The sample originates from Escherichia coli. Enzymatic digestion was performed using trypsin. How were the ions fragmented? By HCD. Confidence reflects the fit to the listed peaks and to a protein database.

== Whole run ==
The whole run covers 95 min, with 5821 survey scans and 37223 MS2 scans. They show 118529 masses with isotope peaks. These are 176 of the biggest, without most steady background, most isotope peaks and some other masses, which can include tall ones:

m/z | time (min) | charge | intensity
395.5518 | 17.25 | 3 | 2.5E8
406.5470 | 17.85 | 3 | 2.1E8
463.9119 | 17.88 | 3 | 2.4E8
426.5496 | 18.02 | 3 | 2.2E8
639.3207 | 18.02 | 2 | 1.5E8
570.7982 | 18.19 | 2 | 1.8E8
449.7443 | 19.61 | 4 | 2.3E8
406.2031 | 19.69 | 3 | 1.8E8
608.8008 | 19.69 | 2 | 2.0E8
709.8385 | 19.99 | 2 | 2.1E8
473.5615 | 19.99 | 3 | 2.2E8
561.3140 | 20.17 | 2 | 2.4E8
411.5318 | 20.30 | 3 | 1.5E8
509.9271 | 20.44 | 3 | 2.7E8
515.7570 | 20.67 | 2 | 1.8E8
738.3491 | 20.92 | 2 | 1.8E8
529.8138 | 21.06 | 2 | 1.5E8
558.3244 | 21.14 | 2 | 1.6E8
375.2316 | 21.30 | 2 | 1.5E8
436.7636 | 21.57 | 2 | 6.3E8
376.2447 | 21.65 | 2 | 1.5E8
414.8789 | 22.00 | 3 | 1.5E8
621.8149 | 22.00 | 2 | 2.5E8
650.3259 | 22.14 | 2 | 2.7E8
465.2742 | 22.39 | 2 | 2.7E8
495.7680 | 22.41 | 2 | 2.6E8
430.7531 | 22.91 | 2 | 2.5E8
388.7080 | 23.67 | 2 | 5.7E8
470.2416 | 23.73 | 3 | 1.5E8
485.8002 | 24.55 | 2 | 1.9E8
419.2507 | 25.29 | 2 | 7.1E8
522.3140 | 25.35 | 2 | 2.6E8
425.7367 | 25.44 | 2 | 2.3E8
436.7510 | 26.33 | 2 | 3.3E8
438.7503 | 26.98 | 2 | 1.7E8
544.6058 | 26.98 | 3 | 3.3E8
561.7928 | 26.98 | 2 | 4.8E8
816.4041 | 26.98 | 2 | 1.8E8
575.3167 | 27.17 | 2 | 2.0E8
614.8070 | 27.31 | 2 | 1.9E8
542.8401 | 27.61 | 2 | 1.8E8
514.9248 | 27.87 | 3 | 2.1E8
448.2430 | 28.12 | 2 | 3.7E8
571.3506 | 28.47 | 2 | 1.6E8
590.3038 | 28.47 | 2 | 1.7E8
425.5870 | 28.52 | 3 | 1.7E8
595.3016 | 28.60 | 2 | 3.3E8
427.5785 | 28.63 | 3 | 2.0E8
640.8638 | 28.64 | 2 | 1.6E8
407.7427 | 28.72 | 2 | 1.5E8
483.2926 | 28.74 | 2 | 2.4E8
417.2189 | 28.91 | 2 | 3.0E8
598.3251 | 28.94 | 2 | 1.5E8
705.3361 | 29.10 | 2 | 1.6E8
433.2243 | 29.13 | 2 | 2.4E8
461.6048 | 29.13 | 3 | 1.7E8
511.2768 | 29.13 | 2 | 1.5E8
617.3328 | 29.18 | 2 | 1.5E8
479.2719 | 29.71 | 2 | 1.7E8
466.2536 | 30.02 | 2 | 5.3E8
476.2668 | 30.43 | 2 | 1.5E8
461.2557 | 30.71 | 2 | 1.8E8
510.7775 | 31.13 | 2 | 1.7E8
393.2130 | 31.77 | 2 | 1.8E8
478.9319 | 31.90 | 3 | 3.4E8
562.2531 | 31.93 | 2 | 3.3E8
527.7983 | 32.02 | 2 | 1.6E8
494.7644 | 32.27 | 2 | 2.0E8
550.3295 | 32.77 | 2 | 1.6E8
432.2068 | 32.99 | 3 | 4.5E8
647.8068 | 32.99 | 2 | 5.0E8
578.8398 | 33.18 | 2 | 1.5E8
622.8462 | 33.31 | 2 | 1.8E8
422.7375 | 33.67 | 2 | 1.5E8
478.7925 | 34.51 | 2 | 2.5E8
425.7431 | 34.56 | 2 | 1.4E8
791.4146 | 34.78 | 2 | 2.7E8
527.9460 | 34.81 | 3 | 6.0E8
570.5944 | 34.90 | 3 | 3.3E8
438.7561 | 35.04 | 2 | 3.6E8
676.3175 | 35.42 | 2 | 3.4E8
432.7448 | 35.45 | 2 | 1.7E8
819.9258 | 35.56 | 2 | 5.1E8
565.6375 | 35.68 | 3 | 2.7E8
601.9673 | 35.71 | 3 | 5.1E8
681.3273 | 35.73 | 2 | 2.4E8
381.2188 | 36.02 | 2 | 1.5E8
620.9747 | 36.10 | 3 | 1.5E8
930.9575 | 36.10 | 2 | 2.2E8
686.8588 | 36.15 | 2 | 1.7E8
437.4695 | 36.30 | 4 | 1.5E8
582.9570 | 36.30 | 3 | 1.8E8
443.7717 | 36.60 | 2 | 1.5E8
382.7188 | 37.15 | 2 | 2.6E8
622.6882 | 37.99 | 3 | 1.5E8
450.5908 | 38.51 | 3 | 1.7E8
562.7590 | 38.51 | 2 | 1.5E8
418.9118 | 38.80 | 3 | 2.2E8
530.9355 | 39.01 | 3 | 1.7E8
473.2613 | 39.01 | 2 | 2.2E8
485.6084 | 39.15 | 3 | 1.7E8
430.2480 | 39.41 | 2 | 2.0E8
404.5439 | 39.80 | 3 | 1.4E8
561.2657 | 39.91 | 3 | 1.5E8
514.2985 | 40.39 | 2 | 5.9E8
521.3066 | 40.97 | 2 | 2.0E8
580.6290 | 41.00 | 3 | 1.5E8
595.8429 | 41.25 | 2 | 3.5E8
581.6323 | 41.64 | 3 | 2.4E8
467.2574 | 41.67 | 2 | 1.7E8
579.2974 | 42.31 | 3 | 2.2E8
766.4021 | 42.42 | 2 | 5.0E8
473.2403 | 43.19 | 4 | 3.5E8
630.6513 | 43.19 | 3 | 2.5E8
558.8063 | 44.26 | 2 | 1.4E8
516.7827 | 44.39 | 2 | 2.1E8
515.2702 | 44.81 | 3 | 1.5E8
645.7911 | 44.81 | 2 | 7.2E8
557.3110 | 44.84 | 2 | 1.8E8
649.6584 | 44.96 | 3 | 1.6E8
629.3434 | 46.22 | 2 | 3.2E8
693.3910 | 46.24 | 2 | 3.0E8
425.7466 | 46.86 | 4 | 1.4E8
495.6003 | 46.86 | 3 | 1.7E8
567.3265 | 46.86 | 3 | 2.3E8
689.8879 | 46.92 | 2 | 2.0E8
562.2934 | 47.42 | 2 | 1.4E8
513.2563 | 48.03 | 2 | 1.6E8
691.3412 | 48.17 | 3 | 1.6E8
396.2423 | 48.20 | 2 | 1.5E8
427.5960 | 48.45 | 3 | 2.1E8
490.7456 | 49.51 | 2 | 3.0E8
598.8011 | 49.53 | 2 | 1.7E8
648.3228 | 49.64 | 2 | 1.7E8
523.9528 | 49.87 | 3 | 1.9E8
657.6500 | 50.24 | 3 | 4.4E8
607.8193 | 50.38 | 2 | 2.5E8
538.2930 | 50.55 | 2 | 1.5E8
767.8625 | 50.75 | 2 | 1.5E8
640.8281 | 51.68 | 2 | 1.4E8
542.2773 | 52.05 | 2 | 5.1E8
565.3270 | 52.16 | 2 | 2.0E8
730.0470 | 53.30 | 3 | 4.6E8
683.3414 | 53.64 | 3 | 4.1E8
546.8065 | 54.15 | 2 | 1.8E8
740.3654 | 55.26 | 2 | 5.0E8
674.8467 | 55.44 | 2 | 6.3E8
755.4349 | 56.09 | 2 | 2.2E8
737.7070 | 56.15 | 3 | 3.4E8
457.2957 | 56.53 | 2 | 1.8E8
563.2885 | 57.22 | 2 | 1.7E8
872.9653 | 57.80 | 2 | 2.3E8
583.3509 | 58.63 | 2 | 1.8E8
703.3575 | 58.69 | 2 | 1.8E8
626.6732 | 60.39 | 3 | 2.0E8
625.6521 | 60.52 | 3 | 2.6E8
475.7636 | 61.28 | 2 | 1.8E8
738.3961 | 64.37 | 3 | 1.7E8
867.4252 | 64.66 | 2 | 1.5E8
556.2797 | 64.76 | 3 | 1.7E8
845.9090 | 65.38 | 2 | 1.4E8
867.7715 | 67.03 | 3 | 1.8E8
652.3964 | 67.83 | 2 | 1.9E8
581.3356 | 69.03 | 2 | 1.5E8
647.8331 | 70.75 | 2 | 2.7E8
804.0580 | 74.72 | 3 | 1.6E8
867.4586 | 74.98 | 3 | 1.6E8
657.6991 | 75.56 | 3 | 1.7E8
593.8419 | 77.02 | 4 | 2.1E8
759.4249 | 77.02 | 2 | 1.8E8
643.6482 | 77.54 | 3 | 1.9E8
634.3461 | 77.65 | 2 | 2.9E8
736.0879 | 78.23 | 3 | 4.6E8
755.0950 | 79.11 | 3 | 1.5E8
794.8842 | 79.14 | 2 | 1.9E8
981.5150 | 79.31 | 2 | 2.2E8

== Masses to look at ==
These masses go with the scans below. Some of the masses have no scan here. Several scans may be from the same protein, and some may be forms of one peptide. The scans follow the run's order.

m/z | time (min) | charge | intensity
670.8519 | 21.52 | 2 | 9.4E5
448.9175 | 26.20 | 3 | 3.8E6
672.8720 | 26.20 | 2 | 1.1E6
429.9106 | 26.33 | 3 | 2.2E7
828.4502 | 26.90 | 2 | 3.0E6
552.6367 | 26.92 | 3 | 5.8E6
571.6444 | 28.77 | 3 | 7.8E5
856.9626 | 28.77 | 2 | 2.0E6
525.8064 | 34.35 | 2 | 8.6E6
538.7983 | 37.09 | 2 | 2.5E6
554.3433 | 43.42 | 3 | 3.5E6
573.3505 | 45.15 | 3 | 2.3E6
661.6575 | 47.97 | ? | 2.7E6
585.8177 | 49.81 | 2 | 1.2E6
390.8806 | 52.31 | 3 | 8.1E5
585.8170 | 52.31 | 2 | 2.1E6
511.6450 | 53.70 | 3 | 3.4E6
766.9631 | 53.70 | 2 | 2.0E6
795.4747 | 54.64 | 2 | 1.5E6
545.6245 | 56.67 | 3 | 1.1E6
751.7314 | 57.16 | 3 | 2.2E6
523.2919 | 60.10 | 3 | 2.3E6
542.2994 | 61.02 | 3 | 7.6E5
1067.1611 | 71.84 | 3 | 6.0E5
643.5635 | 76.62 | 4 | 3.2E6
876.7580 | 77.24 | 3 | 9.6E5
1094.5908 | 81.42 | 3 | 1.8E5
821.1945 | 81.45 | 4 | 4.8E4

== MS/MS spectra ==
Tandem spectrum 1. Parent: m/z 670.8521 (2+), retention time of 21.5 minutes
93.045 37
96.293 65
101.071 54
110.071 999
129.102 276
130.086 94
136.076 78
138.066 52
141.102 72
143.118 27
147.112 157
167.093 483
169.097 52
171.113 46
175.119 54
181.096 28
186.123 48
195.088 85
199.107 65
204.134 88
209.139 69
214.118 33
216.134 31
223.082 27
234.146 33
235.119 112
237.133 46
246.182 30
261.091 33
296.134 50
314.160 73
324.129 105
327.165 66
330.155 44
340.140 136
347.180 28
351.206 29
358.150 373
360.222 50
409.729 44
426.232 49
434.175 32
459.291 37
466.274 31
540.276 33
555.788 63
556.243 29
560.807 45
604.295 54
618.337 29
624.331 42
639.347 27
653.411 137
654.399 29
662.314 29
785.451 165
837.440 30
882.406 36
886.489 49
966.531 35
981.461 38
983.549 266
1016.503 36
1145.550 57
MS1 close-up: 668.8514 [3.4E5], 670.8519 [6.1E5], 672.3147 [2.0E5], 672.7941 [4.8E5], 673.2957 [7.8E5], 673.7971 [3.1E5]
Annotation:
147.11 → y1 +K
246.18 → y2 +V
360.22 → y3 +N
459.29 → y4 +V
785.45 → y7 +PTQ
886.49 → y8 +T
983.55 → y9 +P
560.81 → y10++ +H
358.15 → b3 +YGH
556.24 → b5 +PT
882.41 → b8 +PTQ
129.10 → y1-H2O
130.09 → y1-NH3
966.53 → y9-NH3
340.14 → b3-H2O
330.16 → a3
167.09 → int(GH-CO)
171.11 → int(PT-CO)
181.10 → int(PT-H2O)
186.12 → int(VN-CO)
195.09 → int(GH)
199.11 → int(PT)
214.12 → int(VN)
235.12 → int(HP)
327.17 → int(PTQ)
426.23 → int(PTQV)
540.28 → int(PTQVN)
624.33 → int(PTPTQV)
639.35 → int(PTQVNV)
101.07 → imm(Q)
110.07 → imm(H)
136.08 → imm(Y)
Peptide candidates:
#1 YGHPTPTQVNVK (prob. 99%)
From: Hydroxylamine reductase (hcp, Q8X6L0)

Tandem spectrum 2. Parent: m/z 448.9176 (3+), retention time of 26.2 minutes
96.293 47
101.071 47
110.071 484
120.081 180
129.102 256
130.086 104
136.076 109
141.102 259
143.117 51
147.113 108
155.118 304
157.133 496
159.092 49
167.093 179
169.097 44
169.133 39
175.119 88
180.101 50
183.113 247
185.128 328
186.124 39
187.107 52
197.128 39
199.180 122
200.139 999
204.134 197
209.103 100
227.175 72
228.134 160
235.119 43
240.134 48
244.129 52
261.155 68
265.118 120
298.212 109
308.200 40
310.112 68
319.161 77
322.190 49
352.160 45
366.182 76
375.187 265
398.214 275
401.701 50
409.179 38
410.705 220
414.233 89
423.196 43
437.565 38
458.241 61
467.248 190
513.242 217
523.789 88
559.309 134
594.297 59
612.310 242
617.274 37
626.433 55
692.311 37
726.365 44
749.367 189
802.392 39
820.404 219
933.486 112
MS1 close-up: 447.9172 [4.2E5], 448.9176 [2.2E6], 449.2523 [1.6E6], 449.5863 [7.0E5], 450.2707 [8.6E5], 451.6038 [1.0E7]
Annotation:
147.11 → y1 +K
204.13 → y2 +G
398.21 → y3 +H[Carbamidomethyl]
513.24 → y4 +D
612.31 → y5 +V
749.37 → y6 +H
375.19 → y6++
820.40 → y7 +A
410.71 → y7++
933.49 → y8 +I
467.25 → y8++
523.79 → y9++ +I
559.31 → y10++ +A
228.13 → b2 +NI
129.10 → y1-H2O
130.09 → y1-NH3
186.12 → y2-H2O
187.11 → y2-NH3
594.30 → y5-H2O
366.18 → y6-H2O++
802.39 → y7-H2O
401.70 → y7-H2O++
458.24 → y8-H2O++
200.14 → a2
157.13 → int(IA-CO)
185.13 → int(IA)
199.18 → int(II-CO)
209.10 → int(AH)
227.18 → int(II)
298.21 → int(IAI)
310.11 → int(DH[Carbamidomethyl])
352.16 → int(HVD)
409.18 → int(VDH[Carbamidomethyl])
423.20 → int(AHVD)
110.07 → imm(H)
Peptide candidates:
#1 NIAIIAHVDH[Carbamidomethyl]GK (prob. 75%)
#2 none of these (prob. 25%)
From: Large ribosomal subunit assembly factor BipA (bipA, P0A3B3), if the peptide is right

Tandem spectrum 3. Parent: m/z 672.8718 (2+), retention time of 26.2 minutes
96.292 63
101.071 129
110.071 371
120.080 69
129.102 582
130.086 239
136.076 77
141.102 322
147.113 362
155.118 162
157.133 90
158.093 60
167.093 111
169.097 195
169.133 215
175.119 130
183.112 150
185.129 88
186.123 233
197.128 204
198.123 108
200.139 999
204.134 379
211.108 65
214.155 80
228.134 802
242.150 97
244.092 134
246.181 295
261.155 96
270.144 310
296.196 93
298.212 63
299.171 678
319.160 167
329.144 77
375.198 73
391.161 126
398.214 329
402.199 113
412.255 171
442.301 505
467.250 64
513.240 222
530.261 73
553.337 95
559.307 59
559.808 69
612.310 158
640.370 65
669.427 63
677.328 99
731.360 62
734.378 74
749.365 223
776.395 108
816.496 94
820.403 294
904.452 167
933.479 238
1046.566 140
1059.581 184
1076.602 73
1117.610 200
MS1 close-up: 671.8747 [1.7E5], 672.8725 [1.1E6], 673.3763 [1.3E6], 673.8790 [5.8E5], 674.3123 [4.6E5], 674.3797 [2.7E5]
Annotation:
147.11 → y1 +K
204.13 → y2 +G
398.21 → y3 +H[Carbamidomethyl]
513.24 → y4 +D
612.31 → y5 +V
749.37 → y6 +H
820.40 → y7 +A
933.48 → y8 +I
467.25 → y8++
1046.57 → y9 +I
1117.61 → y10 +A
559.31 → y10++
228.13 → b2 +NI
299.17 → b3 +A
412.26 → b4 +I
129.10 → y1-H2O
130.09 → y1-NH3
186.12 → y2-H2O
731.36 → y6-H2O
211.11 → b2-NH3
200.14 → a2
157.13 → int(IA-CO)
185.13 → int(IA)
298.21 → int(IAI)
110.07 → imm(H)
559.81 → y10++ iso1
Peptide candidates:
#1 NIAIIAHVDH[Carbamidomethyl]GK (prob. 75%)
#2 none of these (prob. 25%)
From: Large ribosomal subunit assembly factor BipA (bipA, P0A3B3), if the peptide is right

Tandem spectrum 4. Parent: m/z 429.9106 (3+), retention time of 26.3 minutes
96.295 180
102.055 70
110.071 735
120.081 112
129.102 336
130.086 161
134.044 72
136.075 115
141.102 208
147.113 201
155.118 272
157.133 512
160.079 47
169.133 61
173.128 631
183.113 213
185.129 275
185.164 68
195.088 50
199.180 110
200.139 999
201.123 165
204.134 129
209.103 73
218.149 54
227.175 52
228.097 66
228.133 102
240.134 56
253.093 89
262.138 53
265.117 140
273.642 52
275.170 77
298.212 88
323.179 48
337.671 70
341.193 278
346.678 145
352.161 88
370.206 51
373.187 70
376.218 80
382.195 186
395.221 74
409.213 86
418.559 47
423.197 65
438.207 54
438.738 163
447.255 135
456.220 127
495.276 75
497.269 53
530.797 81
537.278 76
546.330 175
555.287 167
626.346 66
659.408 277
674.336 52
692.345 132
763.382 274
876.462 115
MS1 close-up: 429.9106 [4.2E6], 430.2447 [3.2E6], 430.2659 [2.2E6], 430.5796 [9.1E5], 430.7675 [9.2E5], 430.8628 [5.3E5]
Annotation:
147.11 → y1 +K
204.13 → y2 +G
341.19 → y3 +H
456.22 → y4 +D
555.29 → y5 +V
692.35 → y6 +H
346.68 → y6++
763.38 → y7 +A
382.20 → y7++
876.46 → y8 +I
438.74 → y8++
495.28 → y9++ +I
530.80 → y10++ +A
228.13 → b2 +NI
129.10 → y1-H2O
130.09 → y1-NH3
323.18 → y3-H2O
438.21 → y4-H2O
537.28 → y5-H2O
674.34 → y6-H2O
337.67 → y6-H2O++
373.19 → y7-H2O++
200.14 → a2
157.13 → int(IA-CO)
185.13 → int(IA)
195.09 → int(HG)
199.18 → int(II-CO)
209.10 → int(AH)
227.18 → int(II)
253.09 → int(DH)
298.21 → int(IAI)
352.16 → int(HVD)
423.20 → int(AHVD)
110.07 → imm(H)
Peptide candidates:
#1 NIAIIAHVDHGK (prob. 99%)
From: Large ribosomal subunit assembly factor BipA (bipA, P0A3B3)
Apparently also in the isolation window: SIIVATGAK (2+), giving b2 201.12, y2 218.15, y3 275.17, y4 376.22, y5 447.26, y7 659.41

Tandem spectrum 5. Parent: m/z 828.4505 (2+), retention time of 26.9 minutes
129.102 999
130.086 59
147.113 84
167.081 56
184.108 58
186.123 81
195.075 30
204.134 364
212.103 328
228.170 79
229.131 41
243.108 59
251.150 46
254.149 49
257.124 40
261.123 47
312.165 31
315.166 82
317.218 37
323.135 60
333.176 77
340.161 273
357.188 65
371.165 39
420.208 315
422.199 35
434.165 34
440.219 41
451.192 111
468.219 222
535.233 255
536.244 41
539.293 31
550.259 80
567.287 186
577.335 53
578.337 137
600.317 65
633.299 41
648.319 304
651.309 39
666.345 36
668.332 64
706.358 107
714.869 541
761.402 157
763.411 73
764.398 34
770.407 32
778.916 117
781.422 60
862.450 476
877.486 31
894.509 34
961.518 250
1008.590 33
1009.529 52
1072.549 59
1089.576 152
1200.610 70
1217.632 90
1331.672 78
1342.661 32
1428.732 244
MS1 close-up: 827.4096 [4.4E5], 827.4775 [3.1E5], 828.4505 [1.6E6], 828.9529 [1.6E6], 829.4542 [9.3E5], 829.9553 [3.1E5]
Annotation:
147.11 → y1 +K
204.13 → y2 +G
333.18 → y3 +E
420.21 → y4 +S
535.23 → y5 +D
648.32 → y6 +I
761.40 → y7 +I
862.45 → y8 +T
961.52 → y9 +V
1089.58 → y10 +Q
1217.63 → y11 +Q
1331.67 → y12 +N
666.35 → y12++
1428.73 → y13 +P
714.87 → y13++
778.92 → y14++ +K
228.17 → b2 +VK
1008.59 → b9
129.10 → y1-H2O
130.09 → y1-NH3
186.12 → y2-H2O
315.17 → y3-H2O
1072.55 → y10-NH3
1200.61 → y11-NH3
600.32 → y11-H2O++
706.36 → y13-NH3++
770.41 → y14-NH3++
877.49 → b8-H2O
184.11 → int(PN-CO)
212.10 → int(PN)
229.13 → int(QQ-CO)
243.11 → int(NQ)
257.12 → int(QQ)
340.16 → int(PNQ)
371.17 → int(NQQ)
468.22 → int(PNQQ)
567.29 → int(PNQQV)
668.33 → int(PNQQVT)
Peptide candidates:
#1 VKPNQQVTIIDSEGK (prob. 99%)
From: Large ribosomal subunit assembly factor BipA (bipA, P0A3B3)

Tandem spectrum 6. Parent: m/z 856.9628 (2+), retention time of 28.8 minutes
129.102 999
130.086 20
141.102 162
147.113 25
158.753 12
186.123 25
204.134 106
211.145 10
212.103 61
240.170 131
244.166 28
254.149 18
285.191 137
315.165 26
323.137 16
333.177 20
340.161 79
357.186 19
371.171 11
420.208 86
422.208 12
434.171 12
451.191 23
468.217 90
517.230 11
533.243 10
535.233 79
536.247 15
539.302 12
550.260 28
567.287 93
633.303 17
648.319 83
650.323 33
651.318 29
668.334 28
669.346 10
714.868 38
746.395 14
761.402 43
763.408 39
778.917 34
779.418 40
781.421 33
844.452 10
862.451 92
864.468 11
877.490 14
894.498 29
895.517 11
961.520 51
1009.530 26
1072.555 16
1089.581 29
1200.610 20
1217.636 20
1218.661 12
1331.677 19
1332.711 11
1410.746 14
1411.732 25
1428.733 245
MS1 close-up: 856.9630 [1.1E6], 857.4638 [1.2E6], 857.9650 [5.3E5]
Compared with scan 5, this peptide measures about 57.02 Da heavier. Shared peaks include scan 5's y8, y9, y10, y11, y12, y13, y13++ and y14++. Moved by the same mass: that scan's b2 to 285.19.
Annotation:
147.11 → y1 +K
204.13 → y2 +G
333.18 → y3 +E
420.21 → y4 +S
535.23 → y5 +D
648.32 → y6 +I
761.40 → y7 +I
862.45 → y8 +T
961.52 → y9 +V
1089.58 → y10 +Q
1217.64 → y11 +Q
1331.68 → y12 +N
1428.73 → y13 +P
714.87 → y13++
778.92 → y14++ +K
285.19 → b2 +[Carbamidomethyl]-VK
130.09 → y1-NH3
186.12 → y2-H2O
315.17 → y3-H2O
517.23 → y5-H2O
1072.56 → y10-NH3
1200.61 → y11-NH3
746.40 → b13-H2O++
129.10 → a1
212.10 → int(PN)
340.16 → int(PNQ)
468.22 → int(PNQQ)
567.29 → int(PNQQV)
668.33 → int(PNQQVT)
779.42 → y14++ iso1
Peptide candidates:
#1 [Carbamidomethyl]-VKPNQQVTIIDSEGK (prob. 90%)
From: Large ribosomal subunit assembly factor BipA (bipA, P0A3B3)

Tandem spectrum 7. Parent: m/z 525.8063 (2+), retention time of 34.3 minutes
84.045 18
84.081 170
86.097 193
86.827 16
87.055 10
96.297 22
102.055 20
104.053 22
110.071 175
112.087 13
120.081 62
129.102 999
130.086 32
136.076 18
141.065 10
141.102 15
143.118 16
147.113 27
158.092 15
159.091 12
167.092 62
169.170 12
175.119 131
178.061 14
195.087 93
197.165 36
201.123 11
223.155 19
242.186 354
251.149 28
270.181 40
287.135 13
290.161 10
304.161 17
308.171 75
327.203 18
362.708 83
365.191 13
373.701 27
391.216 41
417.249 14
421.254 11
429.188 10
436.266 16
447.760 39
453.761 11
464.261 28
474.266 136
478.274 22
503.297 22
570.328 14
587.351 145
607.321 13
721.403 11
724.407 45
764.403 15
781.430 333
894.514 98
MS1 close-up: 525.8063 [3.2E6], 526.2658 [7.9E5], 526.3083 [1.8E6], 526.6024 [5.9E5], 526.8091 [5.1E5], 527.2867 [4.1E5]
Annotation:
175.12 → y1 +R
304.16 → y2 +E
417.25 → y3 +L
474.27 → y4 +G
587.35 → y5 +L
724.41 → y6 +H
362.71 → y6++
781.43 → y7 +G
391.22 → y7++
894.51 → y8 +L
447.76 → y8++
270.18 → b2 +[Carbamidomethyl]-VL
327.20 → b3 +G
464.26 → b4 +H
158.09 → y1-NH3
287.14 → y2-NH3
570.33 → y5-NH3
764.40 → y7-NH3
129.10 → a1
242.19 → a2
436.27 → a4
167.09 → int(GH-CO)
195.09 → int(GH)
223.16 → int(HL-CO)
251.15 → int(HL)
308.17 → int(LGH)
365.19 → int(GHLG)
421.25 → int(LGHL)
84.05 → imm(E-H2O)
86.10 → imm(L/I)
102.06 → imm(E)
110.07 → imm(H)
112.09 → imm(R-NH3)
Peptide candidates:
#1 [Carbamidomethyl]-VLGHLGLER (prob. 90%)
From: Large ribosomal subunit assembly factor BipA (bipA, P0A3B3)

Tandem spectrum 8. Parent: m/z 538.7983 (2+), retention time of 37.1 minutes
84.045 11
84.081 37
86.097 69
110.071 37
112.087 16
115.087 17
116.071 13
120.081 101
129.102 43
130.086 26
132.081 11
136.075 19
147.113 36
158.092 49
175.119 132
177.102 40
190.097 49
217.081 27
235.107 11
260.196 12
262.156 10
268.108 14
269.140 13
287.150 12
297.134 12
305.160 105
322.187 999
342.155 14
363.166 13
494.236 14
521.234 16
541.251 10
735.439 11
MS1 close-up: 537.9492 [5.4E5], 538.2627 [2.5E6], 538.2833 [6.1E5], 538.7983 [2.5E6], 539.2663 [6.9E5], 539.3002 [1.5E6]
Annotation:
147.11 → y1 +K
260.20 → y2 +L
735.44 → y6
342.16 → b2 +[Carbamidomethyl]-FH
541.25 → b4 +AQ
129.10 → y1-H2O
130.09 → y1-NH3
177.10 → a1
84.05 → imm(Q-NH3)
84.08 → imm(K-NH3)
86.10 → imm(L/I)
110.07 → imm(H)
120.08 → imm(F)
136.08 → imm(Y)
Peptide candidates:
#1 [Carbamidomethyl]-FHAQYLLK (prob. 55%)
#2 FH[Carbamidomethyl]AQYLLK (prob. 10%)
#3 none of these (prob. 35%)
These differ only in where the modification sits.
From: S-formylglutathione hydrolase YeiG (yeiG, Q8X635), if the peptide is right

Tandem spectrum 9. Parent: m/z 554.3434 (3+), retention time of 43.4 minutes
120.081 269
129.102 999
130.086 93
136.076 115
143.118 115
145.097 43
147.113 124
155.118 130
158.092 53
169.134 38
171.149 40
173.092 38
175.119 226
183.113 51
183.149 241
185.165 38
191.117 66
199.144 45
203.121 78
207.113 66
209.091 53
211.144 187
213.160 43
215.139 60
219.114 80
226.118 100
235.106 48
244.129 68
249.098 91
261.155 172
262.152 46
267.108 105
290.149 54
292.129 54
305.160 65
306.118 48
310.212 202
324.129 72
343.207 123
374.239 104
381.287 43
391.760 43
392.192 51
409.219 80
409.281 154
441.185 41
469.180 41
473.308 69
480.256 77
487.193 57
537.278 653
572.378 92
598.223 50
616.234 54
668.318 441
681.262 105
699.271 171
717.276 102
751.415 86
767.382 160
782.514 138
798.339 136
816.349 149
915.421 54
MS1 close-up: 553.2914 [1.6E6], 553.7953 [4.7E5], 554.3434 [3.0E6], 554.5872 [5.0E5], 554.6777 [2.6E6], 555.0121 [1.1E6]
Annotation:
147.11 → y1 +K
261.16 → y2 +N
374.24 → y3 +I
473.31 → y4 +V
572.38 → y5 +V
782.51 → y7 +PI
391.76 → y7++
751.42 → b7
129.10 → y1-H2O
130.09 → y1-NH3
244.13 → y2-NH3
183.11 → b2-NH3
120.08 → imm(F)
136.08 → imm(Y)
Peptide candidates:
#1 KAFAYGLKPIVVINK (prob. 99%)
From: Large ribosomal subunit assembly factor BipA (bipA, P0A3B3)

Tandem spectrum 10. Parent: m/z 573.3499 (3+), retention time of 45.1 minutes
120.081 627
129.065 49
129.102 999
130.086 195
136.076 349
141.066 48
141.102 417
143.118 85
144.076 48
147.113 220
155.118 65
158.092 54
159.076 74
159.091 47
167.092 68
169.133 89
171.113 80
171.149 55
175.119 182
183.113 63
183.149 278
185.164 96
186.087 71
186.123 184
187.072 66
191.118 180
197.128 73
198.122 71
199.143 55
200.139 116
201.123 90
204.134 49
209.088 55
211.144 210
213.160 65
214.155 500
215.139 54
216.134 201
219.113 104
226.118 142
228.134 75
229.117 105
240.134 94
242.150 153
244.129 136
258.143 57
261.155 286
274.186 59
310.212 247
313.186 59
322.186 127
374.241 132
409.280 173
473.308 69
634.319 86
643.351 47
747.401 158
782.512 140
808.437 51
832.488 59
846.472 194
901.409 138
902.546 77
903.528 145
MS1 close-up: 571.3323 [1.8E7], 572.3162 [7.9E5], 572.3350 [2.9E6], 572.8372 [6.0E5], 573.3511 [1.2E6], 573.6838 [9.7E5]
Annotation:
147.11 → y1 +K
261.16 → y2 +N
374.24 → y3 +I
473.31 → y4 +V
782.51 → y7 +PIV
186.12 → b1 +[Carbamidomethyl]-K
808.44 → b7
129.10 → y1-H2O
130.09 → y1-NH3
244.13 → y2-NH3
240.13 → b2-NH3
120.08 → b2-H2O++
310.21 → int(PIV)
409.28 → int(PIVV)
136.08 → imm(Y)
Peptide candidates:
#1 [Carbamidomethyl]-KAFAYGLKPIVVINK (prob. 45%)
#2 K[Carbamidomethyl]AFAYGLKPIVVINK (prob. 10%)
#3 none of these (prob. 45%)
These differ only in where the modification sits.
From: Large ribosomal subunit assembly factor BipA (bipA, P0A3B3), if the peptide is right

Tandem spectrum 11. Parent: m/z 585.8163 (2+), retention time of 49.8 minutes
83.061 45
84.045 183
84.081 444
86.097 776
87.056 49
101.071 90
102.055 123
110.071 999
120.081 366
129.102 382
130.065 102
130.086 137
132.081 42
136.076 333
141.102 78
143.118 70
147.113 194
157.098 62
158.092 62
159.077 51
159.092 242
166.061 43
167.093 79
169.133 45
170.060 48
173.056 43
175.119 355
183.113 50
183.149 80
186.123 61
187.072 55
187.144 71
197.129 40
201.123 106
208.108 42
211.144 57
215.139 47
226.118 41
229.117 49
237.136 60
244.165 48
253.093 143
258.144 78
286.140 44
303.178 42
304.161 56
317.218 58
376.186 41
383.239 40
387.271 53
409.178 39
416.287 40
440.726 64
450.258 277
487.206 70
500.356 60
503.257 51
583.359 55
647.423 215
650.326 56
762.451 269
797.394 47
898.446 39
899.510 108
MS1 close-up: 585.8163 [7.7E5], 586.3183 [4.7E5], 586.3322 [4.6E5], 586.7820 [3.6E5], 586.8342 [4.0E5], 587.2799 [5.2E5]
Annotation:
175.12 → y1 +R
387.27 → y3 +LV
500.36 → y4 +I
647.42 → y5 +F
762.45 → y6 +D
899.51 → y7 +H
450.26 → y7++
173.06 → b2 +N[Deamidated]G
158.09 → y1-NH3
129.10 → int(GV-CO)
157.10 → int(GV)
237.14 → int(VH)
253.09 → int(HD)
376.19 → int(DFI)
86.10 → imm(L/I)
110.07 → imm(H)
120.08 → imm(F)
Peptide candidates:
#1 N[Deamidated]GVHDFILVR (prob. 95%)
From: Succinate dehydrogenase hydrophobic membrane anchor subunit (sdhD, Q8X9A9)

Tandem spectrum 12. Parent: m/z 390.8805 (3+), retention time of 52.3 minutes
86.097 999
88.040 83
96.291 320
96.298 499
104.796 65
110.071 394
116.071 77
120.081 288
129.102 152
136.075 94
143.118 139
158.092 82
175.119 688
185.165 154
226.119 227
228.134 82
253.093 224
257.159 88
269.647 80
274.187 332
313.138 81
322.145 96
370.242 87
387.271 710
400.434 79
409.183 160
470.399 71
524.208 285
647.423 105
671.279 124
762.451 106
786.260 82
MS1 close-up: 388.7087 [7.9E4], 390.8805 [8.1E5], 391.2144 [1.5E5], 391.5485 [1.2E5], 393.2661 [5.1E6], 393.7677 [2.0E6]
The same neutral mass as scan 11, in a different charge state, but 2 min later. The peaks in common include scan 11's y1, y3, y5 and y6.
Annotation:
175.12 → y1 +R
274.19 → y2 +V
387.27 → y3 +L
647.42 → y5 +FI
762.45 → y6 +D
409.18 → b4
524.21 → b5 +D
671.28 → b6 +F
158.09 → y1-NH3
257.16 → y2-NH3
370.24 → y3-NH3
88.04 → a1
253.09 → int(HD)
86.10 → imm(L/I)
110.07 → imm(H)
120.08 → imm(F)
Peptide candidates:
#1 N[Deamidated]GVHDFILVR (prob. 95%)
From: Succinate dehydrogenase hydrophobic membrane anchor subunit (sdhD, Q8X9A9)

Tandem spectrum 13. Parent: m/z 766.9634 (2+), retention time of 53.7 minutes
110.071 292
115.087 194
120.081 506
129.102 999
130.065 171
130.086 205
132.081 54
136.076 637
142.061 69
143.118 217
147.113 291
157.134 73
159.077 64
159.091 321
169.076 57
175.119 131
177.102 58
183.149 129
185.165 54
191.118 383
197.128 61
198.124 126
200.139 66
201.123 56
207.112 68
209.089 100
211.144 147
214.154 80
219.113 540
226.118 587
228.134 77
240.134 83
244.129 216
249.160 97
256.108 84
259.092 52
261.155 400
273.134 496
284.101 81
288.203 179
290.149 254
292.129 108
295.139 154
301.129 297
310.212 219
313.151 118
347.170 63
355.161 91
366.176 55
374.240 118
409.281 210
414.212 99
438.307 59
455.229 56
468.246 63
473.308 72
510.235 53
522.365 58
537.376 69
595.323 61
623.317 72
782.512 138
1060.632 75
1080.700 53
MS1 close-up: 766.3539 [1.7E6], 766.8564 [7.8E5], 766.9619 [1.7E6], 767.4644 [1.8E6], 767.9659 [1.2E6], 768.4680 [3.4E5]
Relative to scan 9, this peptide measures about 128.10 Da lighter. Shared peaks include scan 9's y1, y2, y3, y4 and y7. Shifted by that mass: that scan's b7 to 623.32 (b6 here).
Annotation:
147.11 → y1 +K
261.16 → y2 +N
374.24 → y3 +I
473.31 → y4 +V
782.51 → y7 +PIV
219.11 → b2 +AF
290.15 → b3 +A
510.24 → b5 +YG
623.32 → b6 +L
129.10 → y1-H2O
130.09 → y1-NH3
244.13 → y2-NH3
191.12 → a2
595.32 → a6
292.13 → int(AYG)
310.21 → int(PIV)
409.28 → int(PIVV)
438.31 → int(KPIV)
522.37 → int(PIVVI)
120.08 → imm(F)
136.08 → imm(Y)
Peptide candidates:
#1 AFAYGLKPIVVINK (prob. 99%)
From: Large ribosomal subunit assembly factor BipA (bipA, P0A3B3)

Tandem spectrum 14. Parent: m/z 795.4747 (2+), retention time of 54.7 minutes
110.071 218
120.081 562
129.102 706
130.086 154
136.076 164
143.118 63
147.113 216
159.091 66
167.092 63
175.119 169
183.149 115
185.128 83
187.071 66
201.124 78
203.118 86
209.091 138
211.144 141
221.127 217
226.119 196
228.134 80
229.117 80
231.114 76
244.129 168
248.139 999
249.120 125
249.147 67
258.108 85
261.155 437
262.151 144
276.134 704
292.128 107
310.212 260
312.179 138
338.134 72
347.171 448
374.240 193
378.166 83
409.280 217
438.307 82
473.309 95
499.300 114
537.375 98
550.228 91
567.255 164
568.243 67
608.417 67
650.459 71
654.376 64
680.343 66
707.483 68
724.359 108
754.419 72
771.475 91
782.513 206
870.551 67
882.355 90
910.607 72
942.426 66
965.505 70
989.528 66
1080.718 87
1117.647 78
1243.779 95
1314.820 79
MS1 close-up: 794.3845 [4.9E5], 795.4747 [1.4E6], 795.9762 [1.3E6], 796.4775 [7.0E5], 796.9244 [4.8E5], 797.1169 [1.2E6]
Relative to scan 13, the neutral mass is about 57.02 Da heavier. Shared peaks include scan 13's y1, y2, y3, y4 and y7. Shifted by that mass: that scan's b2 to 276.13, b3 to 347.17, b5 to 567.26, b6 to 680.34.
Annotation:
147.11 → y1 +K
261.16 → y2 +N
374.24 → y3 +I
473.31 → y4 +V
782.51 → y7 +PIV
910.61 → y8 +K
1080.72 → y10 +GL
1243.78 → y11 +Y
1314.82 → y12 +A
276.13 → b2 +[Carbamidomethyl]-AF
347.17 → b3 +A
567.26 → b5 +YG
680.34 → b6 +L
1117.65 → b10
129.10 → y1-H2O
130.09 → y1-NH3
244.13 → y2-NH3
248.14 → a2
183.15 → int(PI-CO)
211.14 → int(PI)
228.13 → int(IN)
292.13 → int(AYG)
310.21 → int(PIV)
409.28 → int(PIVV)
438.31 → int(KPIV)
120.08 → imm(F)
136.08 → imm(Y)
Peptide candidates:
#1 [Carbamidomethyl]-AFAYGLKPIVVINK (prob. 75%)
#2 none of these (prob. 25%)
From: Large ribosomal subunit assembly factor BipA (bipA, P0A3B3), if the peptide is right

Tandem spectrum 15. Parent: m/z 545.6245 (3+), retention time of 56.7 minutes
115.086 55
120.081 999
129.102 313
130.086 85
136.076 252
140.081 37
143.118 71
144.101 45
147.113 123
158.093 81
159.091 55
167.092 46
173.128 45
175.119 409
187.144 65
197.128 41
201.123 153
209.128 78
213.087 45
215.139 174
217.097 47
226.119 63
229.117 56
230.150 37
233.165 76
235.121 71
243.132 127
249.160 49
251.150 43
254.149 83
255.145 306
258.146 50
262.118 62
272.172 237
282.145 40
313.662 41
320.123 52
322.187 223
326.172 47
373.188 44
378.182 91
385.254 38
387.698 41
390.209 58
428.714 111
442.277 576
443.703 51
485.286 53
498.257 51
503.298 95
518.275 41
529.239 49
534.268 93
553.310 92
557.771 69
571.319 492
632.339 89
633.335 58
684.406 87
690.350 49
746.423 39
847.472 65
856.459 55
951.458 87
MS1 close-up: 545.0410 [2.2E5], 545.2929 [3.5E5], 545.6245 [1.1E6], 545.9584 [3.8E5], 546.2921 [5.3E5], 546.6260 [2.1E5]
Annotation:
175.12 → y1 +R
272.17 → y2 +P
385.25 → y3 +L
442.28 → y4 +G
571.32 → y5 +E
684.41 → y6 +I
856.46 → y8 +GD
262.12 → b2 +FN
390.21 → b3 +K
503.30 → b4 +L
632.34 → b5 +E
951.46 → b8 +FGD
158.09 → y1-NH3
255.15 → y2-NH3
553.31 → y5-H2O
373.19 → b3-NH3
485.29 → b4-H2O
201.12 → int(DI-CO)
229.12 → int(DI)
320.12 → int(FGD)
120.08 → imm(F)
Peptide candidates:
#1 FNKLEFGDIEGLPR (prob. 99%)
From: Hydroxylamine reductase (hcp, Q8X6L0)
Apparently also in the isolation window: IETLVPDFR (2+), giving b2 243.13, y2 322.19, y4 534.27, y5 633.34, y6 746.42, y7 847.47

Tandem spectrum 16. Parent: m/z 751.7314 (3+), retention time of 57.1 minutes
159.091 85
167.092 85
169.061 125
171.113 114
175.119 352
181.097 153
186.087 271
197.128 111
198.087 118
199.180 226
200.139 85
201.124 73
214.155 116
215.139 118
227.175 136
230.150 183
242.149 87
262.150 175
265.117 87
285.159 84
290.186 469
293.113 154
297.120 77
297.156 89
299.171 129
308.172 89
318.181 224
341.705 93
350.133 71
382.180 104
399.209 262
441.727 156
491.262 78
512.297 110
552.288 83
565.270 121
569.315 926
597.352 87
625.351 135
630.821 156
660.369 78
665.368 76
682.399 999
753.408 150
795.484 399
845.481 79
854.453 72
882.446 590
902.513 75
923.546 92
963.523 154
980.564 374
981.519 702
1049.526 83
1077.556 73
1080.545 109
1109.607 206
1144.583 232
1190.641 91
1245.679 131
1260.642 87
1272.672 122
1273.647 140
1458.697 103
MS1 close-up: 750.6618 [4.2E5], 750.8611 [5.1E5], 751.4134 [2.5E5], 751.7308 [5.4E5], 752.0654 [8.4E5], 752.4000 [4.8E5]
Annotation:
175.12 → y1 +R
262.15 → y2 +S
399.21 → y3 +H
512.30 → y4 +I
569.32 → y5 +G
285.16 → y5++
682.40 → y6 +I
341.71 → y6++
795.48 → y7 +I
923.55 → y8 +Q
980.56 → y9 +G
1109.61 → y10 +E
1272.67 → y11 +Y
171.11 → b1 +[Carbamidomethyl]-L
318.18 → b2 +F
625.35 → b5 +LGH
753.41 → b7 +GA
882.45 → b8 +E
441.73 → b8++
981.52 → b9 +V
491.26 → b9++
1144.58 → b10 +Y
1458.70 → b13 +EGQ
382.18 → y3-NH3
552.29 → y5-NH3
665.37 → y6-NH3
290.19 → a2
597.35 → a5
854.45 → a8
186.09 → int(GQ)
199.18 → int(II-CO)
214.16 → int(QI-CO)
227.18 → int(II)
242.15 → int(QI)
265.12 → int(YE-CO)
293.11 → int(YE)
299.17 → int(GQI)
308.17 → int(LGH)
350.13 → int(YEG)
Peptide candidates:
#1 [Carbamidomethyl]-LFLGHGAEVYEGQIIGIHSR (prob. 90%)
From: Large ribosomal subunit assembly factor BipA (bipA, P0A3B3)

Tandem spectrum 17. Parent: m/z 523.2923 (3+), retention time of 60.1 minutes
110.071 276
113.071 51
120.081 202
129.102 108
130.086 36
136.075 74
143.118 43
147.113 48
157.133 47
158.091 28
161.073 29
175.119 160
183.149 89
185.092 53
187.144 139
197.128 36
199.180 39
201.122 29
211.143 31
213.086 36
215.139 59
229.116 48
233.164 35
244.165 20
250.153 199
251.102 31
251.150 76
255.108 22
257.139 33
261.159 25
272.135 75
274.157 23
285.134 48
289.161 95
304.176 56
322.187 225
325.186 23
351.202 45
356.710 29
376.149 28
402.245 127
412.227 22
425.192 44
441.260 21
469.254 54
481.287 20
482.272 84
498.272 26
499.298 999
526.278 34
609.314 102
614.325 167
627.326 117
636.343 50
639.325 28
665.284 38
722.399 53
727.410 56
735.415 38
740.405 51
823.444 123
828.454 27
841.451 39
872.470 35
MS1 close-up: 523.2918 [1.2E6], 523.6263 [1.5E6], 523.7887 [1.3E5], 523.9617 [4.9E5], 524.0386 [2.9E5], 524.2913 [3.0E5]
Annotation:
175.12 → y1 +R
289.16 → y2 +N
402.25 → y3 +I
499.30 → y4 +P
250.15 → y4++
614.33 → y5 +D
727.41 → y6 +I
828.45 → y7 +T
322.19 → b3 +ALH
469.25 → b4 +F
526.28 → b5 +G
627.33 → b6 +T
740.41 → b7 +L
841.45 → b8 +T
158.09 → y1-NH3
272.14 → y2-NH3
481.29 → y4-H2O
482.27 → y4-NH3
304.18 → b3-H2O
609.31 → b6-H2O
722.40 → b7-H2O
823.44 → b8-H2O
412.23 → b8-H2O++
157.13 → a2
441.26 → a4
183.15 → int(PI-CO)
185.09 → int(DP-CO)
187.14 → int(TL-CO)
197.13 → int(TL-H2O)
201.12 → int(ID-CO)
211.14 → int(PI)
213.09 → int(DP)
215.14 → int(TL)
229.12 → int(ID)
251.15 → int(LH)
257.14 → int(HF-CO)
285.13 → int(HF)
325.19 → int(PIN)
110.07 → imm(H)
120.08 → imm(F)
Peptide candidates:
#1 ALHFGTLTIDPINR (prob. 99%)
From: Transcriptional regulatory protein RstA (rstA, P52108)

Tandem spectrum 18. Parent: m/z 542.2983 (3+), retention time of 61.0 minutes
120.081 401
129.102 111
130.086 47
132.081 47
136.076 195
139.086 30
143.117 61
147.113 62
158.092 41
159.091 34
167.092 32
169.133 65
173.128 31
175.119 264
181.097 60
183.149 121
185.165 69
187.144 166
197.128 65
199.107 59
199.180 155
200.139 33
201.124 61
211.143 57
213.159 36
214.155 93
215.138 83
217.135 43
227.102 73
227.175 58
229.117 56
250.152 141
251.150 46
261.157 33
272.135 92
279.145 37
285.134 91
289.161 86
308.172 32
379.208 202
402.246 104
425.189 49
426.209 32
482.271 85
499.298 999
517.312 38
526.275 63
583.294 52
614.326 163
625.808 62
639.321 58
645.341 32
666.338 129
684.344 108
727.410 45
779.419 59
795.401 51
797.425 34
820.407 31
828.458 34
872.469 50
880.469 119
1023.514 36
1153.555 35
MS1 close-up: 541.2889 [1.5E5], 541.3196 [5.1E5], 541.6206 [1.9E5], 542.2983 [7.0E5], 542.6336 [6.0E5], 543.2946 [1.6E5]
Against scan 17, this peptide measures about 57.02 Da heavier. Shared peaks include that scan's y1, y2, y3, y4, y4++, y5, y6 and y7. Shifted by that mass: that scan's b3 to 379.21, b4 to 526.28, b5 to 583.29, b6 to 684.34, b7 to 797.43.
Annotation:
175.12 → y1 +R
289.16 → y2 +N
402.25 → y3 +I
499.30 → y4 +P
250.15 → y4++
614.33 → y5 +D
727.41 → y6 +I
828.46 → y7 +T
379.21 → b3 +[Carbamidomethyl]-ALH
526.28 → b4 +F
583.29 → b5 +G
684.34 → b6 +T
797.43 → b7 +L
158.09 → y1-NH3
272.14 → y2-NH3
482.27 → y4-NH3
666.34 → b6-H2O
779.42 → b7-H2O
880.47 → b8-H2O
214.16 → a2
183.15 → int(PI-CO)
187.14 → int(TL-CO)
197.13 → int(TL-H2O)
201.12 → int(ID-CO)
211.14 → int(PI)
215.14 → int(TL)
229.12 → int(ID)
251.15 → int(LH)
285.13 → int(HF)
120.08 → imm(F)
Peptide candidates:
#1 [Carbamidomethyl]-ALHFGTLTIDPINR (prob. 65%)
#2 ALH[Carbamidomethyl]FGTLTIDPINR (prob. 10%)
#3 none of these (prob. 25%)
These differ only in where the modification sits.
From: Transcriptional regulatory protein RstA (rstA, P52108), if the peptide is right

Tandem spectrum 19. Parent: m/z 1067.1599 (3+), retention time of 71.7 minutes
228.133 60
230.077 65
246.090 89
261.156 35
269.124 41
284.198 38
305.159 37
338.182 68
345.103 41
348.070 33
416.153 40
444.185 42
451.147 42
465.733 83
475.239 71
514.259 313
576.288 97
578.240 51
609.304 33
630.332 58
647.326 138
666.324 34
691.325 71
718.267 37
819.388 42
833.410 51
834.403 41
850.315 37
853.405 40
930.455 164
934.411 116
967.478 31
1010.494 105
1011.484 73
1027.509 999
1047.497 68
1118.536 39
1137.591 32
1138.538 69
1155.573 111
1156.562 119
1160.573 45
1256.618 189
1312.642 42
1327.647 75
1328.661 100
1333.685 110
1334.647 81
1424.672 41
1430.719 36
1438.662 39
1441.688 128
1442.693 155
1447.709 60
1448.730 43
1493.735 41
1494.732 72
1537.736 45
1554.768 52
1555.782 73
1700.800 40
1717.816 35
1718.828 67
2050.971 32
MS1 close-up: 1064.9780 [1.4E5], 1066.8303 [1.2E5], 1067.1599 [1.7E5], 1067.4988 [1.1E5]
Annotation:
338.18 → y2 +YR
475.24 → y3 +H
576.29 → y4 +T
647.33 → y5 +A
833.41 → y6 +W
930.46 → y7 +P
465.73 → y7++
1027.51 → y8 +P
514.26 → y8++
1155.57 → y9 +Q
1256.62 → y10 +T
1327.65 → y11 +A
1442.69 → y12 +N[Deamidated]
1555.78 → y13 +L
1718.83 → y14 +Y
2050.97 → y18
1118.54 → y20++ +GQ
850.32 → b8
1010.49 → y8-NH3
1138.54 → y9-NH3
1424.67 → y12-H2O
1537.74 → y13-H2O
1700.80 → y14-H2O
718.27 → b7-NH3
230.08 → int(ND)
345.10 → int(NDD)
451.15 → int(DDGY)
1328.66 → y11 iso1
Peptide candidates:
#1 VANDDGYDLGQGAGFYLN[Deamidated]ATQPPWATHYR at M+1 (prob. 65%)
#2 VANDDGYDLGQ[Deamidated]GAGFYLNATQPPWATHYR at M+1 (prob. 15%)
#3 none of these (prob. 20%)
From: S-formylglutathione hydrolase YeiG (yeiG, Q8X635)

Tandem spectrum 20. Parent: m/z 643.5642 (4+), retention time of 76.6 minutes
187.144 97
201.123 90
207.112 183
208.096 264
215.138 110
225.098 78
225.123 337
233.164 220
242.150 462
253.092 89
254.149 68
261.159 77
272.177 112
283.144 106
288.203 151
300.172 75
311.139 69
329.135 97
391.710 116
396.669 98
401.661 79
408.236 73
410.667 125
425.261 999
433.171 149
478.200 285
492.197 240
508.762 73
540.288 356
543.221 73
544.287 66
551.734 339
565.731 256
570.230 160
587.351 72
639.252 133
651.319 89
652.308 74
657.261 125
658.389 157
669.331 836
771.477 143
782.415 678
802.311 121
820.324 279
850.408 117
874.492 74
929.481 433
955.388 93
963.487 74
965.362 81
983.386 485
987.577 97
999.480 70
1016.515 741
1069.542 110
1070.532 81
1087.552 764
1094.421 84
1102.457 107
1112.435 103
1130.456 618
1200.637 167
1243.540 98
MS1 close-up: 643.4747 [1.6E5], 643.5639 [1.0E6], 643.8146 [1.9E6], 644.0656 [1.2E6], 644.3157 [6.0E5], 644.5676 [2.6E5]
Annotation:
288.20 → y2 +LR
425.26 → y3 +H
540.29 → y4 +D
669.33 → y5 +E
782.42 → y6 +I
391.71 → y6++
929.48 → y7 +F
1016.52 → y8 +S
508.76 → y8++
1087.55 → y9 +A
1200.64 → y10 +I
242.15 → b2 +IQ
408.24 → y3-NH3
651.32 → y5-H2O
652.31 → y5-NH3
999.48 → y8-NH3
1069.54 → y9-H2O
1070.53 → y9-NH3
225.12 → b2-NH3
225.10 → int(HS)
233.16 → int(FI-CO)
253.09 → int(DH)
261.16 → int(FI)
283.14 → int(YF-CO)
311.14 → int(YF)
433.17 → int(PGYD)
570.23 → int(PGYDH)
657.26 → int(PGYDHS)
Peptide candidates:
#1 IQPGYDHSYYFIASFIEDHLR (prob. 99%)
From: S-formylglutathione hydrolase YeiG (yeiG, Q8X635)

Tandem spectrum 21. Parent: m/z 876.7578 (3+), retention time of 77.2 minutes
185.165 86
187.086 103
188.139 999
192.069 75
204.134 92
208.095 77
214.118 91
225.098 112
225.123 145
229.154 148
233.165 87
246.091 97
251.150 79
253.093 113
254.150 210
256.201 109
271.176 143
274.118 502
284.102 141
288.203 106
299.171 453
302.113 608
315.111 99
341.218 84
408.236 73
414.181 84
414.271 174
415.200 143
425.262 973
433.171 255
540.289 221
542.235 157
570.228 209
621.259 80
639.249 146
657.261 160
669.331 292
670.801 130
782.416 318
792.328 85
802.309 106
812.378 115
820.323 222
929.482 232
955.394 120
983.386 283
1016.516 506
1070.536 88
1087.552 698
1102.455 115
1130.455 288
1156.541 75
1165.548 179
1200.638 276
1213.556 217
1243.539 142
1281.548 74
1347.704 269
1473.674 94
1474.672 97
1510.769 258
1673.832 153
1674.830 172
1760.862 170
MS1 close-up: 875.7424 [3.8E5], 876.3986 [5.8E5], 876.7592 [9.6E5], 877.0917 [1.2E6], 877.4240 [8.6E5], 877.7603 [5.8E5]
Relative to scan 20, this peptide measures about 57.02 Da heavier. Shared peaks include scan 20's y3, y4, y5, y6, y7, y8, y9 and y10. Shifted by that mass: scan 20's b2 to 299.17.
Annotation:
288.20 → y2 +LR
425.26 → y3 +H
540.29 → y4 +D
669.33 → y5 +E
782.42 → y6 +I
929.48 → y7 +F
1016.52 → y8 +S
1087.55 → y9 +A
1200.64 → y10 +I
1347.70 → y11 +F
1510.77 → y12 +Y
1673.83 → y13 +Y
1760.86 → y14 +S
1165.55 → y19++
299.17 → b2 +[Carbamidomethyl]-IQ
1281.55 → b10
408.24 → y3-NH3
1070.54 → y9-NH3
1156.54 → y19-H2O++
271.18 → a2
225.10 → int(HS)
251.15 → int(HL)
253.09 → int(DH)
433.17 → int(PGYD)
570.23 → int(PGYDH)
657.26 → int(PGYDHS)
1674.83 → y13 iso1
Peptide candidates:
#1 [Carbamidomethyl]-IQPGYDHSYYFIASFIEDHLR (prob. 75%)
#2 none of these (prob. 25%)
From: S-formylglutathione hydrolase YeiG (yeiG, Q8X635), if the peptide is right

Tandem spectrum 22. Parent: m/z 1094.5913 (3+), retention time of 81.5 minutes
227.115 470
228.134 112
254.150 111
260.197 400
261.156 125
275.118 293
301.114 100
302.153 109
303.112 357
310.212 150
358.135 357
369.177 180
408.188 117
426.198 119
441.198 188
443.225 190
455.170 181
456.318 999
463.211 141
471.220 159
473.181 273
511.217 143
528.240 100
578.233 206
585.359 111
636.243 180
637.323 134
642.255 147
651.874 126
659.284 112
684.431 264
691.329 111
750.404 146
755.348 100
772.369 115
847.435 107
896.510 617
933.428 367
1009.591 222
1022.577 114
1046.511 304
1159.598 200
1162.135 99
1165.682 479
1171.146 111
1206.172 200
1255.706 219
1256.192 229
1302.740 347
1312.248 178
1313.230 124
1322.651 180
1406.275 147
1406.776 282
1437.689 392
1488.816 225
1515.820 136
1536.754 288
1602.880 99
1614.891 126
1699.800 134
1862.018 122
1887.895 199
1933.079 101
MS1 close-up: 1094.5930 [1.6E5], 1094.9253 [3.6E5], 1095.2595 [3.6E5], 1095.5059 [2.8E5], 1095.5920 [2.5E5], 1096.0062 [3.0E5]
Annotation:
260.20 → y2 +IK
456.32 → y4 +PV
585.36 → y5 +E
684.43 → y6 +V
896.51 → y8 +PD
1009.59 → y9 +L
1165.68 → y11 +GV
1302.74 → y12 +H
651.87 → y12++
1488.82 → y13 +W
1933.08 → y17
1206.17 → y22++
1255.71 → y23++ +V
1312.25 → y24++ +L
1406.28 → y26++ +GM
301.11 → b3 +NAD
358.14 → b4 +G
471.22 → b5 +L
528.24 → b6 +G
659.28 → b7 +M
772.37 → b8 +L
1162.14 → y21-NH3++
511.22 → b6-NH3
642.26 → b7-NH3
443.23 → a5
228.13 → int(GLG)
302.15 → int(LGM)
310.21 → int(VLP)
441.20 → int(PDVE)
637.32 → int(PDVEPV)
1406.78 → y26++ iso1
Peptide candidates:
#1 NADGLGMLVAQAAHAFLLWHGVLPDVEPVIK (prob. 99%)
From: Shikimate dehydrogenase (NADP(+)) (aroE, P15770)

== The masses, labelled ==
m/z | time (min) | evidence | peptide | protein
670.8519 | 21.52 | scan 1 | YGHPTPTQVNVK | hcp
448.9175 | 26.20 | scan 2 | NIAIIAHVDH[Carbamidomethyl]GK (uncertain) | bipA, if the peptide is right
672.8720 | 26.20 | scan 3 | NIAIIAHVDH[Carbamidomethyl]GK (uncertain) | bipA, if the peptide is right
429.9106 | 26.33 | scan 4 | NIAIIAHVDHGK | bipA
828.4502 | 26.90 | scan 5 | VKPNQQVTIIDSEGK | bipA
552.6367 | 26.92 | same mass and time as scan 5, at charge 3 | VKPNQQVTIIDSEGK | bipA
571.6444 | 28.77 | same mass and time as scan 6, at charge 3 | [Carbamidomethyl]-VKPNQQVTIIDSEGK | bipA
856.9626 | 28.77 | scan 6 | [Carbamidomethyl]-VKPNQQVTIIDSEGK | bipA
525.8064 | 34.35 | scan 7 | [Carbamidomethyl]-VLGHLGLER | bipA
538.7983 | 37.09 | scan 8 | [Carbamidomethyl]-FHAQYLLK (uncertain) | yeiG, if the peptide is right
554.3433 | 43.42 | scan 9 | KAFAYGLKPIVVINK | bipA
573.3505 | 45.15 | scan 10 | [Carbamidomethyl]-KAFAYGLKPIVVINK (only a guess) | bipA, if the peptide is right
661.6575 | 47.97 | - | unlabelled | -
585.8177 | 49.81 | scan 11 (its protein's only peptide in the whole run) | N[Deamidated]GVHDFILVR | sdhD (rests on one peptide)
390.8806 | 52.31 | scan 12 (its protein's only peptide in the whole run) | N[Deamidated]GVHDFILVR | sdhD (rests on one peptide)
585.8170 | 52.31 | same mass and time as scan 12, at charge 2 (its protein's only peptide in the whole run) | N[Deamidated]GVHDFILVR | sdhD (rests on one peptide)
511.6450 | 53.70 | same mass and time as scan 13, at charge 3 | AFAYGLKPIVVINK | bipA
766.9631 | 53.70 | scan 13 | AFAYGLKPIVVINK | bipA
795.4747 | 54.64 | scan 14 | [Carbamidomethyl]-AFAYGLKPIVVINK (uncertain) | bipA, if the peptide is right
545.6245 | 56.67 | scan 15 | FNKLEFGDIEGLPR | hcp
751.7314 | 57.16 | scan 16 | [Carbamidomethyl]-LFLGHGAEVYEGQIIGIHSR | bipA
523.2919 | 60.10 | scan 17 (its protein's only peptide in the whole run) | ALHFGTLTIDPINR | rstA (rests on one peptide)
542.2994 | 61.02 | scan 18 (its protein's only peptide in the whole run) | [Carbamidomethyl]-ALHFGTLTIDPINR (uncertain) | rstA, if the peptide is right (rests on one peptide)
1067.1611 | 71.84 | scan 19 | VANDDGYDLGQGAGFYLN[Deamidated]ATQPPWATHYR at M+1 (uncertain) | yeiG
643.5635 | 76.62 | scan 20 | IQPGYDHSYYFIASFIEDHLR | yeiG
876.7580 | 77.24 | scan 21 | [Carbamidomethyl]-IQPGYDHSYYFIASFIEDHLR (uncertain) | yeiG, if the peptide is right
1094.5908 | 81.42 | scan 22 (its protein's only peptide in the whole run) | NADGLGMLVAQAAHAFLLWHGVLPDVEPVIK | aroE (rests on one peptide)
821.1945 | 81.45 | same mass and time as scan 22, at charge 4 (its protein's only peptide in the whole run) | NADGLGMLVAQAAHAFLLWHGVLPDVEPVIK | aroE (rests on one peptide)

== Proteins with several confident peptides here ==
- Scans 1 and 15: 2 peptides of Hydroxylamine reductase (hcp, Q8X6L0). These scans cover residues 226-237 and 438-451 of its 550 residues.
- Scans 4, 5, 6, 7, 9, 13 and 16: 6 peptides of Large ribosomal subunit assembly factor BipA (bipA, P0A3B3). These scans cover residues 7-18, 115-129, 231-245, 254-262 and 510-529 of its 607 residues. Scans 2, 3, 10 and 14 may belong here too.
- Scans 19 and 20: 2 peptides of S-formylglutathione hydrolase YeiG (yeiG, Q8X635). These scans cover residues 88-116 and 250-270 of its 278 residues. Scans 8 and 21 may belong here too.